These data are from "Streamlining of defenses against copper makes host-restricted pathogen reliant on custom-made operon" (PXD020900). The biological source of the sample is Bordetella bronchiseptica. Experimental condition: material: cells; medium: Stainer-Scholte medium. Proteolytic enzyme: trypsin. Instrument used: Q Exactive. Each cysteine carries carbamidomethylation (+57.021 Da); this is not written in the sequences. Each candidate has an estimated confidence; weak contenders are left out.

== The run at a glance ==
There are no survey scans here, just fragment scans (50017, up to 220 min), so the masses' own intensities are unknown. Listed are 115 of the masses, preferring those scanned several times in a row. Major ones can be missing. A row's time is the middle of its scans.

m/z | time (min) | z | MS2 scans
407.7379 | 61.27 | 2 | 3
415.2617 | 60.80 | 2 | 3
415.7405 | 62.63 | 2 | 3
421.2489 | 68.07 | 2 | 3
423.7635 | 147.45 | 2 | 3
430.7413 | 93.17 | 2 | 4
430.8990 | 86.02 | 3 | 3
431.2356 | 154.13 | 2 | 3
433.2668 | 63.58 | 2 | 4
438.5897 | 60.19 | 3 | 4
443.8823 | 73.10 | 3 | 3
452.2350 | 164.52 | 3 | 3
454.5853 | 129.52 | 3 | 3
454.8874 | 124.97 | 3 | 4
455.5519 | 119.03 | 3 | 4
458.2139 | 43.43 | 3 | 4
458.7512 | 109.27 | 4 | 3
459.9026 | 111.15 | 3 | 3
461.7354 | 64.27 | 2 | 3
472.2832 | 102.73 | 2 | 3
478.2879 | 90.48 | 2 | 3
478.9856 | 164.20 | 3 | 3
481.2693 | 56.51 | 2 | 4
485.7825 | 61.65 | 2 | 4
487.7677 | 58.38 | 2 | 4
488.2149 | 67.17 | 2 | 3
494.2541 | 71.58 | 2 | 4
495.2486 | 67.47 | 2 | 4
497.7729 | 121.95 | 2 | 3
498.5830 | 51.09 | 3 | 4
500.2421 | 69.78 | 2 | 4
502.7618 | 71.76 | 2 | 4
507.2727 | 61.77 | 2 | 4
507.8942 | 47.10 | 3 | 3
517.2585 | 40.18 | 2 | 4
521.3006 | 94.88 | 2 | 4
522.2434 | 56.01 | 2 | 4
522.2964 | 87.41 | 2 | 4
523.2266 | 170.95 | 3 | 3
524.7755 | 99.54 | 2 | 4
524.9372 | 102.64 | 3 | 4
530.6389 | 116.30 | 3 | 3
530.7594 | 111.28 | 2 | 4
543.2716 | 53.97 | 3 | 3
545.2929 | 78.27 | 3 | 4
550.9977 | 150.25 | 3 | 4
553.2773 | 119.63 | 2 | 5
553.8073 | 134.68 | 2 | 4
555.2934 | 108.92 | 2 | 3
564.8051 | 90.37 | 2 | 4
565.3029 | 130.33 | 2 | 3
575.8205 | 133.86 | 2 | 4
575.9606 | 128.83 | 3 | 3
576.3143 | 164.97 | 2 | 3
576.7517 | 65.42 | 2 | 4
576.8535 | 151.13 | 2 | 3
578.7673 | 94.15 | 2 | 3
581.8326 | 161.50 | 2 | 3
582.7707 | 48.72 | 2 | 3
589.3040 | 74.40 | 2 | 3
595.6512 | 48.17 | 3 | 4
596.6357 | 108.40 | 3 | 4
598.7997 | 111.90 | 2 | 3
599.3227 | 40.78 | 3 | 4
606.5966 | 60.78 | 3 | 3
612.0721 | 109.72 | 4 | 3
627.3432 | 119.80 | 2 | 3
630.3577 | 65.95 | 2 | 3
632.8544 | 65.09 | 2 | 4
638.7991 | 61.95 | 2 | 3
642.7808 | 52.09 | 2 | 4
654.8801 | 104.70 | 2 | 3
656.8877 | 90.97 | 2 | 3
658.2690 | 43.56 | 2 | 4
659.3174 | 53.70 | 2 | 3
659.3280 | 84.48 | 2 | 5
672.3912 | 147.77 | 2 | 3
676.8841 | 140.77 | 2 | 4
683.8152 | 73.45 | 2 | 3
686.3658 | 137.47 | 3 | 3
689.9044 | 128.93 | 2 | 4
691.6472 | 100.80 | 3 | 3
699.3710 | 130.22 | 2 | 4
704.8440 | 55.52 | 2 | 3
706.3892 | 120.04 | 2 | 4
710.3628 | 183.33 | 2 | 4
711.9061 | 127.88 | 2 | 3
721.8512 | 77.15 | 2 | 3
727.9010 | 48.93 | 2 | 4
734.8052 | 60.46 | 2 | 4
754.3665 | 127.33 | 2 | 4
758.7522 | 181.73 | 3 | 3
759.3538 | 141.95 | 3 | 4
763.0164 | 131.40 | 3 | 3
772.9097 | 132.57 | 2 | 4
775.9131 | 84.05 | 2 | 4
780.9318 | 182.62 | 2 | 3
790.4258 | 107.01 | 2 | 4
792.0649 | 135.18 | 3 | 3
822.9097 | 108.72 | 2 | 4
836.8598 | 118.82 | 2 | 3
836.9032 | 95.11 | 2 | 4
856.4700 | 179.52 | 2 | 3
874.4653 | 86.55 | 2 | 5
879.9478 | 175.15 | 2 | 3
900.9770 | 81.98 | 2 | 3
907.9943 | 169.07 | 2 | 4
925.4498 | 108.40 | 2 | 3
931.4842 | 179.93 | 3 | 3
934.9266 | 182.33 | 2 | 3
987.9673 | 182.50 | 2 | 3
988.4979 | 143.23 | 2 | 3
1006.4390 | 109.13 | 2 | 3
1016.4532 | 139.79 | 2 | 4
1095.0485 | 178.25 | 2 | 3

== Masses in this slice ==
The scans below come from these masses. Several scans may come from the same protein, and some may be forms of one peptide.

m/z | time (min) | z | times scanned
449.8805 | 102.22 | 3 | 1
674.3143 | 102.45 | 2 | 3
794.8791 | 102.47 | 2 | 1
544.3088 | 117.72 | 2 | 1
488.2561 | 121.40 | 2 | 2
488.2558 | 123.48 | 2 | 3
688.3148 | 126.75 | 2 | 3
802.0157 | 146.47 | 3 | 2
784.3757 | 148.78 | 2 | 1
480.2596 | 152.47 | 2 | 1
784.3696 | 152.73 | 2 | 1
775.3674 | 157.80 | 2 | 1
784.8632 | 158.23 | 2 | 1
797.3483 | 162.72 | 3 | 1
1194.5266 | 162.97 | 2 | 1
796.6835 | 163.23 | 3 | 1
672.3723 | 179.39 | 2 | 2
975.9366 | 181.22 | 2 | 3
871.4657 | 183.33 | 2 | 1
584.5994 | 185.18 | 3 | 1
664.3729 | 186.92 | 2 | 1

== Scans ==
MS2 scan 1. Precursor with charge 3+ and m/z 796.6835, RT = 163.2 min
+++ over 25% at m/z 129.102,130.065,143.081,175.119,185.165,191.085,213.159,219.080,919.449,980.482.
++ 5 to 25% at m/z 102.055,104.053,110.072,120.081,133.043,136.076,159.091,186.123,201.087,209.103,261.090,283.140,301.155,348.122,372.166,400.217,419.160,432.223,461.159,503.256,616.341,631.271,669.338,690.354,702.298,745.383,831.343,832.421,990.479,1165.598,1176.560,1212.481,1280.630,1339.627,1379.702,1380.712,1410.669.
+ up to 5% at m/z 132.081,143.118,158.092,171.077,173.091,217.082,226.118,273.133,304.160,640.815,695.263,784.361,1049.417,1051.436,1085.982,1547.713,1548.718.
First choice: SMEAVCYHAYWASSELAQER (99%)
What each peak is: 191.085 a2; 219.080 b2; 919.449 y8; 175.119 y1; 990.479 y9; 159.091 W immonium; 1339.627 y11; 110.072 H immonium; 616.341 y5; 1176.560 y10; 503.256 y4; 348.122 b3; 136.076 Y immonium; 832.421 y7; 1410.669 y12; 102.055 E immonium; 419.160 b4; 104.053 M immonium; 745.383 y6; 201.087 int. EA; 461.159 int. CYH; 209.103 int. HA; 432.223 y3; 1212.481 b10; 372.166 int. YHA; 261.090 int. ME; 133.043 C(cam) immonium; 1548.718 y13 M+1; 158.092 y1-NH3; 1547.713 y13; 173.091 int. EA-CO; 304.160 y2; 217.082 int. SE; 1049.417 b9

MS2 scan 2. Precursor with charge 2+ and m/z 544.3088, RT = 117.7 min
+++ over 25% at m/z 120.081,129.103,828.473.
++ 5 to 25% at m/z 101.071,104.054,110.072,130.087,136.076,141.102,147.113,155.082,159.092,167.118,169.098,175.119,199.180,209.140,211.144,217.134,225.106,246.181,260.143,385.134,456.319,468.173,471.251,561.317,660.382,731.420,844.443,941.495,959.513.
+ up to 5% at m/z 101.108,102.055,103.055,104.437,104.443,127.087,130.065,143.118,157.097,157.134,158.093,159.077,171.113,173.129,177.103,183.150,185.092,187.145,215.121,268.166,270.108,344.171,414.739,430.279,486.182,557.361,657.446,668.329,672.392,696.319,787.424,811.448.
First choice: KMPAVSLWR (99%)
What each peak is: 828.473 y7; 175.119 y1; 731.420 y6; 660.382 y5; 561.317 y4; 471.251 y8-H2O^2; 959.513 y8; 159.092 W immonium; 104.054 M immonium; 941.495 y8-H2O; 260.143 b2; 268.166 int. PAV; 344.171 y2-NH3; 101.108 a1; 811.448 y7-NH3; 414.739 y7^2; 158.093 y1-NH3

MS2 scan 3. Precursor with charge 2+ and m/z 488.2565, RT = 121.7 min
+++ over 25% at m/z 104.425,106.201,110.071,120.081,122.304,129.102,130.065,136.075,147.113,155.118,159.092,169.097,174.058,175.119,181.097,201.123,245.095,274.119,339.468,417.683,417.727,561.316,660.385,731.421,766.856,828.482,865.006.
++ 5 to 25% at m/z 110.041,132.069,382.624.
Compared with scan 2, this peptide measures about 112.10 Da lighter. Shared peaks include scan 2's y1, y4, y5, y6 and y7.
First choice: M[Oxidation]PAVSLWR (99%)
What each peak is: 561.316 y4; 175.119 y1; 181.097 b2-CH4SO; 159.092 W immonium; 731.421 y6; 660.385 y5; 828.482 y7; 245.095 b2

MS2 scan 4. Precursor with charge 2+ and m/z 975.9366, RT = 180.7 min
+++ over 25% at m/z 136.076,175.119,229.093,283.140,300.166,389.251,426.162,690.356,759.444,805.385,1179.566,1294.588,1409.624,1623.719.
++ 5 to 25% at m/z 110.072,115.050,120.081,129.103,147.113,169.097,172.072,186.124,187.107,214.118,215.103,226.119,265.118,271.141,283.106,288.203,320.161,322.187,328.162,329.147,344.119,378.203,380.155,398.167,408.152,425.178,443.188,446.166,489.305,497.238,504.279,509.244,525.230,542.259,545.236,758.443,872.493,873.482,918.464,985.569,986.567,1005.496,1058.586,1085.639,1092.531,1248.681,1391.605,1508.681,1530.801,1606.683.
First choice: GGNVDVDDSSSLDWDTLR (99%)
What each peak is: 229.093 b3; 1409.624 y12; 690.356 y5; 389.251 y3; 300.166 a4; 1623.719 y14; 175.119 y1; 1179.566 y10; 1294.588 y11; 805.385 y6; 426.162 b5-NH3; 328.162 b4; 443.188 b5; 1092.531 y9; 1508.681 y13; 1005.496 y8; 115.050 b2; 504.279 y4; 542.259 b6; 186.124 int. NV-CO; 918.464 y7; 214.118 int. NV; 525.230 b6-NH3; 329.147 int. NVD; 288.203 y2; 172.072 int. GN; 187.107 int. VD-CO; 425.178 b5-H2O; 271.141 int. GNV; 215.103 int. VD; 1391.605 y12-H2O; 1606.683 y14-NH3

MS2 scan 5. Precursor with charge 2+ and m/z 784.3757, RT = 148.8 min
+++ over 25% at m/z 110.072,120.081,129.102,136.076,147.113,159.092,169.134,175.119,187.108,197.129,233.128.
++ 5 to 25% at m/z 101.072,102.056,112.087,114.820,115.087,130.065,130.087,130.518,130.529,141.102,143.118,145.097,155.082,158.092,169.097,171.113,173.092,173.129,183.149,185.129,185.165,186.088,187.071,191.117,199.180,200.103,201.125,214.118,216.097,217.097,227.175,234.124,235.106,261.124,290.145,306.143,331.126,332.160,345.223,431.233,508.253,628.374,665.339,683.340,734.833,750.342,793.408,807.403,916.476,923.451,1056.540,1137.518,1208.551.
First choice: VPYASQDAIDFADR (99%)
What each peak is: 120.081 F immonium; 175.119 y1; 136.076 Y immonium; 197.129 b2; 169.134 a2; 431.233 b4; 101.072 Q immonium; 807.403 y7; 508.253 y4; 1137.518 y10; 1208.551 y11; 332.160 int. PYA; 158.092 y1-NH3; 290.145 y2; 734.833 y13^2; 112.087 R-NH3 immonium; 331.126 int. SQD

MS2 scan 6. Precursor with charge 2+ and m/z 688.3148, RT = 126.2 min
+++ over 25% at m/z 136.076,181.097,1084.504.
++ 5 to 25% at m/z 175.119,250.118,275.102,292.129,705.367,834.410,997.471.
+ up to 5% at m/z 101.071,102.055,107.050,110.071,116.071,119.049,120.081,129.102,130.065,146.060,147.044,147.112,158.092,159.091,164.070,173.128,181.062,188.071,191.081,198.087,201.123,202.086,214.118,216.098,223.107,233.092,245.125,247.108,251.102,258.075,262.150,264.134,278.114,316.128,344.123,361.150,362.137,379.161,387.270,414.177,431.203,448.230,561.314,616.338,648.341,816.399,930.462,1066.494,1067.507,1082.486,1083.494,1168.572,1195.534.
First choice: YQSYEGSLWSR (99%)
What each peak is: 136.076 Y immonium; 1084.504 y9; 292.129 b2; 705.367 y6; 834.410 y7; 175.119 y1; 275.102 b2-NH3; 997.471 y8; 262.150 y2; 361.150 b3-H2O; 1195.534 y10-NH3; 448.230 y3; 379.161 b3; 223.107 int. SY-CO; 159.091 W immonium; 101.071 Q immonium; 1067.507 y9-H2O M+1; 1066.494 y9-H2O; 233.092 int. SY-H2O; 561.314 y4; 431.203 y3-NH3; 648.341 y5; 102.055 E immonium; 216.098 int. QS; 198.087 int. QS-H2O; 173.128 int. SL-CO; 158.092 y1-NH3; 362.137 b3-NH3; 816.399 y7-H2O; 201.123 int. SL; 245.125 y2-NH3; 251.102 int. SY; 264.134 a2

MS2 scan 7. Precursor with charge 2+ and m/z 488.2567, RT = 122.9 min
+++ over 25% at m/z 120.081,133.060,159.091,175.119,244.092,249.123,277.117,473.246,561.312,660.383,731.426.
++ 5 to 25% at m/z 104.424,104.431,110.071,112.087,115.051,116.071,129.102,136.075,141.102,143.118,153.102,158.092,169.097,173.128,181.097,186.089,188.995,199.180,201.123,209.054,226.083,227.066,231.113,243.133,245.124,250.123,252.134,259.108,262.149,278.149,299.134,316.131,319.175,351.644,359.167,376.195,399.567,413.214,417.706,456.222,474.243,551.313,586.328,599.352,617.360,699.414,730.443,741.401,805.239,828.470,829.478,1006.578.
The same precursor as scan 3. Recurring here: that scan's y1, y4, y5, y6 and y7.
First choice: M[Oxidation]PAVSLWR (99%)
What each peak is: 175.119 y1; 731.426 y6; 660.383 y5; 561.312 y4; 159.091 W immonium; 181.097 b2-CH4SO; 158.092 y1-NH3; 252.134 b3-CH4SO; 112.087 R-NH3 immonium; 829.478 y7 M+1; 828.470 y7; 316.131 b3; 551.313 b6-CH4SO

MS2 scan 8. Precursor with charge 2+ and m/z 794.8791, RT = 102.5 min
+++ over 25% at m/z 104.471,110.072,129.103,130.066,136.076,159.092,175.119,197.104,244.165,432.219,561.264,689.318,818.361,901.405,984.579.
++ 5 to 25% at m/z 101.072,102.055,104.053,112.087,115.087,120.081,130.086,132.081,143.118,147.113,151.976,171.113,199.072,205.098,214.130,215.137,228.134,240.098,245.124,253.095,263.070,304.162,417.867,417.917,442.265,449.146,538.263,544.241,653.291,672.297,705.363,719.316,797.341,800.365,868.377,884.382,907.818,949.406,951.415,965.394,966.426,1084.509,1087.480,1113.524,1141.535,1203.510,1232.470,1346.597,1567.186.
Against scan 6, the neutral mass is about 213.13 Da heavier. Shared peaks include that scan's y1, y6 and y9.
First choice: GRYQSYEGSLWSR (75%)
What each peak is: 175.119 y1; 159.092 W immonium; 197.104 b2-NH3; 136.076 Y immonium; 102.055 E immonium; 112.087 R-NH3 immonium; 705.363 y6; 884.382 b7; 1084.509 y9; 101.072 Q immonium; 214.130 b2; 245.124 y2-NH3; 1141.535 b10

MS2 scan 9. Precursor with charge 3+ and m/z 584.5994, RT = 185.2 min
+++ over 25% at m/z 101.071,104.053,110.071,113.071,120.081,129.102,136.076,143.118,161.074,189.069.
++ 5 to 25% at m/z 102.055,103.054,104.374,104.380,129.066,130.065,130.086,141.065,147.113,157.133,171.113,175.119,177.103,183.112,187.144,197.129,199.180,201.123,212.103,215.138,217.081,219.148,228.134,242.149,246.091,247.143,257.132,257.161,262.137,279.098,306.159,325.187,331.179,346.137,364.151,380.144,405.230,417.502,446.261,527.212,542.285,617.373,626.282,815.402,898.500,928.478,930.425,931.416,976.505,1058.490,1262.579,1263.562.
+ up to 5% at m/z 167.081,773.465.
First choice: GMGIMGFQDCLHVMR (99%)
What each peak is: 120.081 F immonium; 101.071 Q immonium; 110.071 H immonium; 104.053 M immonium; 189.069 b2; 161.074 a2; 175.119 y1; 246.091 b3; 542.285 y4; 306.159 y2; 930.425 y7; 815.402 y6; 405.230 y3; 1262.579 y10; 1058.490 y8

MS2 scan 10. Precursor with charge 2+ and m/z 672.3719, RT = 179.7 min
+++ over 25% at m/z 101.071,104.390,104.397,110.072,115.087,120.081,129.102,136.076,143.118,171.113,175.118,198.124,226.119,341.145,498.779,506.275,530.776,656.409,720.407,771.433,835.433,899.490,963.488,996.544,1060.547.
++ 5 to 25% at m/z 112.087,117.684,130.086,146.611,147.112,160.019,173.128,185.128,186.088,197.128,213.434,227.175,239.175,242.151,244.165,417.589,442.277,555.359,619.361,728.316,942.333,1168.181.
First choice: GILPQDTLAM[Oxidation]LR (99%)
What each peak is: 143.118 a2; 171.113 b2; 996.544 y9-CH4SO; 835.433 y7; 1060.547 y9; 530.776 y9^2; 963.488 y8; 341.145 int. PQD; 771.433 y7-CH4SO; 720.407 y6; 175.118 y1; 506.275 y4; 656.409 y6-CH4SO; 101.071 Q immonium; 498.779 y9-CH4SO^2; 899.490 y8-CH4SO; 619.361 y5; 442.277 y4-CH4SO; 555.359 y5-CH4SO; 112.087 R-NH3 immonium

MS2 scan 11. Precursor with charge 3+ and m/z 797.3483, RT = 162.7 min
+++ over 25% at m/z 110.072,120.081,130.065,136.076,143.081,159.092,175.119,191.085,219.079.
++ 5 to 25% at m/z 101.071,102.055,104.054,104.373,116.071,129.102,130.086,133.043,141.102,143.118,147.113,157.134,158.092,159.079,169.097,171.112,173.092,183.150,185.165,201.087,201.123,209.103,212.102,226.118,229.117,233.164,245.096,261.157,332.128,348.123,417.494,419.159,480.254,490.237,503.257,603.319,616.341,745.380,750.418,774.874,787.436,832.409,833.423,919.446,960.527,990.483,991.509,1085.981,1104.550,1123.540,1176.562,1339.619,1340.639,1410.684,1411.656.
First choice: SMEAVCYHAYWASSELAQER at M+2 (99%)
What each peak is: 191.085 a2; 136.076 Y immonium; 110.072 H immonium; 175.119 y1; 219.079 b2; 159.092 W immonium; 503.257 y4; 919.446 y8; 990.483 y9; 616.341 y5; 102.055 E immonium; 1339.619 y11; 832.409 y7; 348.123 b3; 201.087 int. EA; 101.071 Q immonium; 1176.562 y10; 419.159 b4; 158.092 y1-NH3; 171.112 int. AV; 209.103 int. HA; 745.380 y6; 104.054 M immonium; 173.092 int. EA-CO; 133.043 C(cam) immonium; 143.118 int. AV-CO; 332.128 int. MEA

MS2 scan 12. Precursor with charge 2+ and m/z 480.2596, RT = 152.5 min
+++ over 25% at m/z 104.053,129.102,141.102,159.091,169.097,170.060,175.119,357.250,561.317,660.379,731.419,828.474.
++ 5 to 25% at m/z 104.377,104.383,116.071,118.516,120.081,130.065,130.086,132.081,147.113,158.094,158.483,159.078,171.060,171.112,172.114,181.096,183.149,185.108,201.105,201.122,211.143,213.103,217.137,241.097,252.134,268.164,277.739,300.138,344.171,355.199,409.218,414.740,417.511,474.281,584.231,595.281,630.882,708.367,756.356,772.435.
Compared with scan 3, the neutral mass is about 15.99 Da lighter. The peaks in common include that scan's y1, y4, y5, y6 and y7.
First choice: MPAVSLWR (99%)
What each peak is: 104.053 M immonium; 731.419 y6; 159.091 W immonium; 660.379 y5; 169.097 int. PA; 828.474 y7; 561.317 y4; 141.102 int. PA-CO; 175.119 y1; 344.171 y2-NH3; 300.138 b3; 474.281 y3; 158.094 y1-NH3; 201.105 a2; 268.164 int. PAV; 201.122 int. SL; 355.199 int. PAVS; 171.112 int. AV; 414.740 y7^2

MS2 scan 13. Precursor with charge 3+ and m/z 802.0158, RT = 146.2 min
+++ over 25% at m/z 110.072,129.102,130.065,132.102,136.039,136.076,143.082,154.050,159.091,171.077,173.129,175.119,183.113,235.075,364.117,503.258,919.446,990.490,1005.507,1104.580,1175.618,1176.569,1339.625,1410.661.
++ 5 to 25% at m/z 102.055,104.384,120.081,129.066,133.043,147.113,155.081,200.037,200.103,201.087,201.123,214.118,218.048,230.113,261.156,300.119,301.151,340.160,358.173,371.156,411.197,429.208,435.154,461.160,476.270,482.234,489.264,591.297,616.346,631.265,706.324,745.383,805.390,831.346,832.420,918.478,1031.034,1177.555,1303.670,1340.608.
Compared with scan 1, this peptide measures about 16.00 Da heavier. The peaks in common include scan 1's y5, y6, y7, y8, y9, y10, y11 and y12. Moved by the same mass: that scan's b2 to 235.075, b3 to 364.117, b4 to 435.154.
First choice: SM[Oxidation]EAVCYHAYWASSELAQER (99%)
What each peak is: 235.075 b2; 919.446 y8; 990.490 y9; 110.072 H immonium; 171.077 b2-CH4SO; 1176.569 y10; 159.091 W immonium; 175.119 y1; 503.258 y4; 1339.625 y11; 1410.661 y12; 136.076 Y immonium; 364.117 b3; 832.420 y7; 616.346 y5; 300.119 b3-CH4SO; 435.154 b4; 745.383 y6; 461.160 int. CYH; 102.055 E immonium; 371.156 b4-CH4SO; 133.043 C(cam) immonium
Likely also present: AGATGAAVSLVDDSEIK/2 at m/z 802.41, with 129.066 b2; 147.113 y1; 200.103 b3; 301.151 b4; 358.173 b5; 429.208 b6; 476.270 y4; 591.297 y5; 706.324 y6; 805.390 y7; 918.478 y8; 1005.507 y9; 1104.580 y10; 1175.618 y11; 1303.670 y13

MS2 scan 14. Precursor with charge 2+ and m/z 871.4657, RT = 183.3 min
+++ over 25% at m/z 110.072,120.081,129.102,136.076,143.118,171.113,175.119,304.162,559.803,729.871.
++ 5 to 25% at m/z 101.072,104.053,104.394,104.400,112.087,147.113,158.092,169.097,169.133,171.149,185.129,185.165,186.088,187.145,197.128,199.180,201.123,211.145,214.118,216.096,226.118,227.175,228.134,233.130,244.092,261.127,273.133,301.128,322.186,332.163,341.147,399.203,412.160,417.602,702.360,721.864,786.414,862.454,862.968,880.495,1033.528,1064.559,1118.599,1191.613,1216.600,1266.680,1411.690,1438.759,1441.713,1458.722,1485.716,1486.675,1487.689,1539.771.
Against scan 10, this peptide measures about 398.19 Da heavier. The peaks in common include that scan's b2 and y1. Shifted by that mass, divided by the ion's charge: scan 10's y6 to 1118.599 (y9 here), y9^2 to 729.871 (y12^2 here).
First choice: GILPQDTLAMLREER (85%)
What each peak is: 175.119 y1; 559.803 y9^2; 729.871 y12^2; 304.162 y2; 143.118 a2; 171.113 b2; 341.147 int. PQD; 1441.713 y12-NH3; 786.414 y13^2; 1438.759 b13; 158.092 y1-NH3; 1216.600 y10-NH3; 104.053 M immonium; 1118.599 y9; 101.072 Q immonium; 112.087 R-NH3 immonium; 862.454 parent-H2O^2

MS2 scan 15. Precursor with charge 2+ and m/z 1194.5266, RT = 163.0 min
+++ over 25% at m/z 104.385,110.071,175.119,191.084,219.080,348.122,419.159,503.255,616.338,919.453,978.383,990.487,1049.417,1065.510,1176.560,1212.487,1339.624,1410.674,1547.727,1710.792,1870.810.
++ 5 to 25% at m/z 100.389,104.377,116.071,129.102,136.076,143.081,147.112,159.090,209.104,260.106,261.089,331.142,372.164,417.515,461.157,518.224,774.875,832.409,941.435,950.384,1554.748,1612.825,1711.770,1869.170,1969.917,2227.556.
The same neutral mass as scan 1, at another charge and at about the same time. Shared peaks include that scan's y5, y7, y8, y9, y10, y11, y12 and y13.
First choice: SMEAVCYHAYWASSELAQER (99%)
What each peak is: 1339.624 y11; 1410.674 y12; 175.119 y1; 1547.727 y13; 1176.560 y10; 990.487 y9; 419.159 b4; 348.122 b3; 219.080 b2; 919.453 y8; 1049.417 b9; 191.084 a2; 110.071 H immonium; 978.383 b8; 503.255 y4; 616.338 y5; 1870.810 y15; 1212.487 b10; 1710.792 y14; 518.224 b5; 461.157 int. CYH; 136.076 Y immonium; 209.104 int. HA; 950.384 a8; 372.164 int. YHA; 331.142 int. AVC; 832.409 y7; 1969.917 y16; 260.106 int. VC; 261.089 int. ME; 159.090 W immonium

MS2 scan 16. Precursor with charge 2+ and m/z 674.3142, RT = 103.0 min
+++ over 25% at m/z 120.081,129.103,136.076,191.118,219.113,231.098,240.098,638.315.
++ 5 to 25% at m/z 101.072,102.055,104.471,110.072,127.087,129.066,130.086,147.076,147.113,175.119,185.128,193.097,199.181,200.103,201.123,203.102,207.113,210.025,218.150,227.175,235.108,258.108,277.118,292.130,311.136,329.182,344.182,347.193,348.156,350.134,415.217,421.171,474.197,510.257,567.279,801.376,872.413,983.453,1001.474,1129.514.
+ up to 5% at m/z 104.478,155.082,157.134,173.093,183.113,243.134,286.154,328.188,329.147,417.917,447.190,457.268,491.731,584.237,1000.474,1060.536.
First choice: AFEQAYAGYEAK (99%)
What each peak is: 120.081 F immonium; 191.118 a2; 129.103 y1-H2O; 136.076 Y immonium; 219.113 b2; 638.315 y6; 240.098 int. EQ-H2O; 567.279 y5; 218.150 y2; 801.376 y7; 872.413 y8; 311.136 int. EQA-H2O; 147.113 y1; 102.055 E immonium; 329.182 y3-H2O; 129.066 int. AG; 101.072 Q immonium; 130.086 y1-NH3; 983.453 y9-NH3; 258.108 int. EQ; 347.193 y3; 421.171 int. AGYE; 277.118 int. FE; 292.130 int. YAG; 510.257 y4; 350.134 int. GYE; 235.108 int. AY; 348.156 b3; 1129.514 y10; 200.103 int. QA; 201.123 y2-NH3; 207.113 int. AY-CO; 491.731 y9-H2O^2; 329.147 int. EQA; 1000.474 y9

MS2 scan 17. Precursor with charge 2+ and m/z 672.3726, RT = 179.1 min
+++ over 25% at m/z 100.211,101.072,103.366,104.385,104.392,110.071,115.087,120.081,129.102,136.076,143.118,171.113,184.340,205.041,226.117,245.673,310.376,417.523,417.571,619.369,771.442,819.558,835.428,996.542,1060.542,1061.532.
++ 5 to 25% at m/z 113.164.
The same precursor as scan 10. Recurring here: scan 10's b2, y5, y7 and y9.
First choice: GILPQDTLAM[Oxidation]LR (90%)
What each peak is: 143.118 a2; 171.113 b2; 996.542 y9-CH4SO; 835.428 y7; 101.072 Q immonium; 1060.542 y9; 619.369 y5

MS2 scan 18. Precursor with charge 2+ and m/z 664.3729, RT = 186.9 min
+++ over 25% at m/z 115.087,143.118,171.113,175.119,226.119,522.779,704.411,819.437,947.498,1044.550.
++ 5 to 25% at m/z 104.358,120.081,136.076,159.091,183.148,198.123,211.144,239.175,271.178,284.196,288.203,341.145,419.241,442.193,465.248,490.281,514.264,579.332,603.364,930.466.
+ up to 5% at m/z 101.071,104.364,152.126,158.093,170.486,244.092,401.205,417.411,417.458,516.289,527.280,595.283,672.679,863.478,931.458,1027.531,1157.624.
Compared with scan 10, this peptide measures about 16.00 Da lighter. Shared peaks include that scan's b2 and y1. Shifted by that mass: scan 10's y4 to 490.281, y5 to 603.364, y6 to 704.411, y7 to 819.437, y8 to 947.498.
First choice: GILPQDTLAMLR (99%)
What each peak is: 1044.550 y9; 819.437 y7; 143.118 a2; 171.113 b2; 704.411 y6; 226.119 int. PQ; 947.498 y8; 522.779 y9^2; 175.119 y1; 341.145 int. PQD; 490.281 y4; 198.123 int. PQ-CO; 514.264 y9-NH3^2; 930.466 y8-NH3; 603.364 y5; 288.203 y2; 442.193 int. PQDT; 183.148 int. LP-CO; 419.241 y3; 284.196 b3; 465.248 y8-H2O^2; 211.144 int. LP; 271.178 y2-NH3; 1157.624 y10; 1027.531 y9-NH3; 158.093 y1-NH3; 401.205 int. DTLA; 244.092 int. QD; 101.071 Q immonium

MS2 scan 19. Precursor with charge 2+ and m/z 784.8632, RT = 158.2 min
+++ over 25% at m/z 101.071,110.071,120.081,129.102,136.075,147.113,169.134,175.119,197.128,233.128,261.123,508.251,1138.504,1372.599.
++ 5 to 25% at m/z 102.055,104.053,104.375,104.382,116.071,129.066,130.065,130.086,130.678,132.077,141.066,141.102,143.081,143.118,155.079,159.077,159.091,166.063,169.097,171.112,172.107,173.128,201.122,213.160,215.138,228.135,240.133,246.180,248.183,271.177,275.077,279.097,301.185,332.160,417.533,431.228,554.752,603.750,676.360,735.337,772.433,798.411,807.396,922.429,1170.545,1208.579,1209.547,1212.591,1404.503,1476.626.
Against scan 5, this peptide measures about 0.97 Da heavier. Shared peaks include scan 5's b2, b4, y1, y4 and y7. Shifted by that mass, divided by the ion's charge: scan 5's y10 to 1138.504, y11 to 1209.547, y13^2 to 735.337.
First choice: VPYASQ[Deamidated]DAIDFADR (98%)
What each peak is: 136.075 Y immonium; 120.081 F immonium; 175.119 y1; 197.128 b2; 169.134 a2; 508.251 y4; 1138.504 y10; 1372.599 y12; 332.160 int. PYA; 1209.547 y11; 807.396 y7; 922.429 y8; 431.228 b4; 735.337 y13^2

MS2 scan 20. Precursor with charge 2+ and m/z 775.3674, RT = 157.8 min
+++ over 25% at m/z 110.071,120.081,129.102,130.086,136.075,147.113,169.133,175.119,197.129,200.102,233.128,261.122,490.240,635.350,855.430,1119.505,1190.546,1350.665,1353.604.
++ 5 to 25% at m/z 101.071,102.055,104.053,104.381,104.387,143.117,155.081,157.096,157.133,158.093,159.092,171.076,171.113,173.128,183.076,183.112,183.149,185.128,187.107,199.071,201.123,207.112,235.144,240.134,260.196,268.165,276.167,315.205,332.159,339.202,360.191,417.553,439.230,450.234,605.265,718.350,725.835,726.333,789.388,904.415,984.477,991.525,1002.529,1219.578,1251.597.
Against scan 5, the neutral mass is about 18.02 Da lighter. Recurring here: that scan's b2 and y1. Shifted by that mass, divided by the ion's charge: that scan's y4 to 490.240, y7 to 789.388, y10 to 1119.505, y11 to 1190.546, y13^2 to 725.835.
First choice: VPYASQDAIDFAD[Dehydrated]R (85%)
What each peak is: 136.075 Y immonium; 175.119 y1; 120.081 F immonium; 490.240 y4; 197.129 b2; 1190.546 y11; 1119.505 y10; 169.133 a2; 1353.604 y12; 332.159 int. PYA; 904.415 y8; 789.388 y7; 101.071 Q immonium; 360.191 b3; 605.265 y5; 726.333 y13^2 M+1; 725.835 y13^2; 718.350 y6; 158.093 y1-NH3

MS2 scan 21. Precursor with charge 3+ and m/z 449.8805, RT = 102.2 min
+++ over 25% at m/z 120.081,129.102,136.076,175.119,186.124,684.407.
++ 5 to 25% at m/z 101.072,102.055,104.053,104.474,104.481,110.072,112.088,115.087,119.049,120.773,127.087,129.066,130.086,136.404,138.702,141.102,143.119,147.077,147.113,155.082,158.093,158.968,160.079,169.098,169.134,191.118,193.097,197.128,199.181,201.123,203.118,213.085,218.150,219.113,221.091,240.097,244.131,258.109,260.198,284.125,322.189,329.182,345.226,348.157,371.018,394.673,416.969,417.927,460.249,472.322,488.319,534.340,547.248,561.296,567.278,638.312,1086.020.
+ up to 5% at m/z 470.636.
Same neutral mass as scan 16, in a different charge state. The peaks in common include that scan's b2, b3, y1, y2, y5 and y6.
First choice: AFEQAYAGYEAK (99%)
What each peak is: 136.076 Y immonium; 120.081 F immonium; 129.102 y1-H2O; 147.113 y1; 218.150 y2; 191.118 a2; 102.055 E immonium; 130.086 y1-NH3; 567.278 y5; 201.123 y2-NH3; 638.312 y6; 219.113 b2; 329.182 y3-H2O; 101.072 Q immonium; 547.248 b5; 348.157 b3

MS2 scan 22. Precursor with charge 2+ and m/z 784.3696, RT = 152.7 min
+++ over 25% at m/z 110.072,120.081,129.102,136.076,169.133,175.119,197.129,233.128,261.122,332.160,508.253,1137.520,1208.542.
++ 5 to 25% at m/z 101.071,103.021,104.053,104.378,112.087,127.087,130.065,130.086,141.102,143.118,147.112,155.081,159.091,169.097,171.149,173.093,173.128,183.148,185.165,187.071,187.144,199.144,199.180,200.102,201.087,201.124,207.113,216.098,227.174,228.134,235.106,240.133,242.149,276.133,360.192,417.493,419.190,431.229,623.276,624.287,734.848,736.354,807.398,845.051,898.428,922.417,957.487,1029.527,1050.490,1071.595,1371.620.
Same precursor as scan 5, but 4 min later. The peaks in common include that scan's b2, b4, y1, y4, y7, y10, y11 and y13^2.
First choice: VPYASQDAIDFADR (99%)
What each peak is: 136.076 Y immonium; 175.119 y1; 120.081 F immonium; 197.129 b2; 233.128 int. PY-CO; 1137.520 y10; 261.122 int. PY; 1208.542 y11; 169.133 a2; 508.253 y4; 332.160 int. PYA; 101.071 Q immonium; 1371.620 y12; 922.417 y8; 807.398 y7; 1050.490 y9; 360.192 b3; 736.354 y6; 207.113 int. YA-CO; 623.276 y5; 216.098 int. SQ; 112.087 R-NH3 immonium; 235.106 int. YA; 187.071 int. DA; 431.229 b4; 419.190 int. PYAS; 734.848 y13^2

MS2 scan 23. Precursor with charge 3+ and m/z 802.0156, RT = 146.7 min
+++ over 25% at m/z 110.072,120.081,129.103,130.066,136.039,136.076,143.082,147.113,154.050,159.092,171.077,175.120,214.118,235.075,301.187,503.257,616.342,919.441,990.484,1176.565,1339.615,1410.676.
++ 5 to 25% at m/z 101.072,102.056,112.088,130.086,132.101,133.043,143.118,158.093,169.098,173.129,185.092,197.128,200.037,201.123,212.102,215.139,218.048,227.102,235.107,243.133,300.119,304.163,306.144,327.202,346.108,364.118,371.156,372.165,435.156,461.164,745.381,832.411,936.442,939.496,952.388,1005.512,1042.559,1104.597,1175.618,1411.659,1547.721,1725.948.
The same precursor as scan 13. Recurring here: that scan's y5, y6, y7, y8, y9, y10, y11 and y12.
First choice: SM[Oxidation]EAVCYHAYWASSELAQER (99%)
What each peak is: 110.072 H immonium; 136.076 Y immonium; 990.484 y9; 235.075 b2; 919.441 y8; 175.120 y1; 171.077 b2-CH4SO; 159.092 W immonium; 1176.565 y10; 503.257 y4; 1410.676 y12; 616.342 y5; 1339.615 y11; 832.411 y7; 133.043 C(cam) immonium; 300.119 b3-CH4SO; 745.381 y6; 364.118 b3; 372.165 int. YHA; 435.156 b4; 461.164 int. CYH; 371.156 b4-CH4SO; 1547.721 y13; 235.107 int. AY; 158.093 y1-NH3; 304.163 y2; 102.056 E immonium; 243.133 int. EL; 101.072 Q immonium; 112.088 R-NH3 immonium; 346.108 b3-H2O; 215.139 int. EL-CO

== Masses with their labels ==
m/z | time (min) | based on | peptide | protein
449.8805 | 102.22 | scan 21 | AFEQAYAGYEAK | nrdA
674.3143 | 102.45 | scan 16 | AFEQAYAGYEAK | nrdA
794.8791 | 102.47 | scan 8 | GRYQSYEGSLWSR (uncertain) | nrdA, if the peptide is right
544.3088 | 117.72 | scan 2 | KMPAVSLWR | nrdA
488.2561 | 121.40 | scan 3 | M[Oxidation]PAVSLWR | nrdA
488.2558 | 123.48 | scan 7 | M[Oxidation]PAVSLWR | nrdA
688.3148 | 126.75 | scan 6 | YQSYEGSLWSR | nrdA
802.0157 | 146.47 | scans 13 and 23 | SM[Oxidation]EAVCYHAYWASSELAQER | nrdA
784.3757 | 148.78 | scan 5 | VPYASQDAIDFADR | nrdA
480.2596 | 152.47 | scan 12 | MPAVSLWR | nrdA
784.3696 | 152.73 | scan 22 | VPYASQDAIDFADR | nrdA
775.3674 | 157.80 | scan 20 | VPYASQDAIDFAD[Dehydrated]R | nrdA
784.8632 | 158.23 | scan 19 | VPYASQ[Deamidated]DAIDFADR | nrdA
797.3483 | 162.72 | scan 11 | SMEAVCYHAYWASSELAQER at M+2 | nrdA
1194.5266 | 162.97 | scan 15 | SMEAVCYHAYWASSELAQER | nrdA
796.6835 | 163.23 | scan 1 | SMEAVCYHAYWASSELAQER | nrdA
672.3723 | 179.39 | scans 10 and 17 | GILPQDTLAM[Oxidation]LR | nrdA
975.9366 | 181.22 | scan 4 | GGNVDVDDSSSLDWDTLR | nrdA
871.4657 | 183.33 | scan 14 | GILPQDTLAMLREER | nrdA
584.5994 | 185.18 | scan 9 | GMGIMGFQDCLHVMR | nrdA
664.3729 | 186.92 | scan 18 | GILPQDTLAMLR | nrdA

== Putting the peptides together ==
- Scans 1, 2, 3, 4, 5, 6, 7, 9, 10, 11, 12, 13, 14, 15, 16, 17, 18, 19, 20, 21, 22 and 23: 10 peptides of Ribonucleoside-diphosphate reductase (nrdA, A0A0H3LQT8). These scans cover residues 519-530, 541-549, 664-712 and 715-758 of its 975 residues. Scan 8 may belong here too.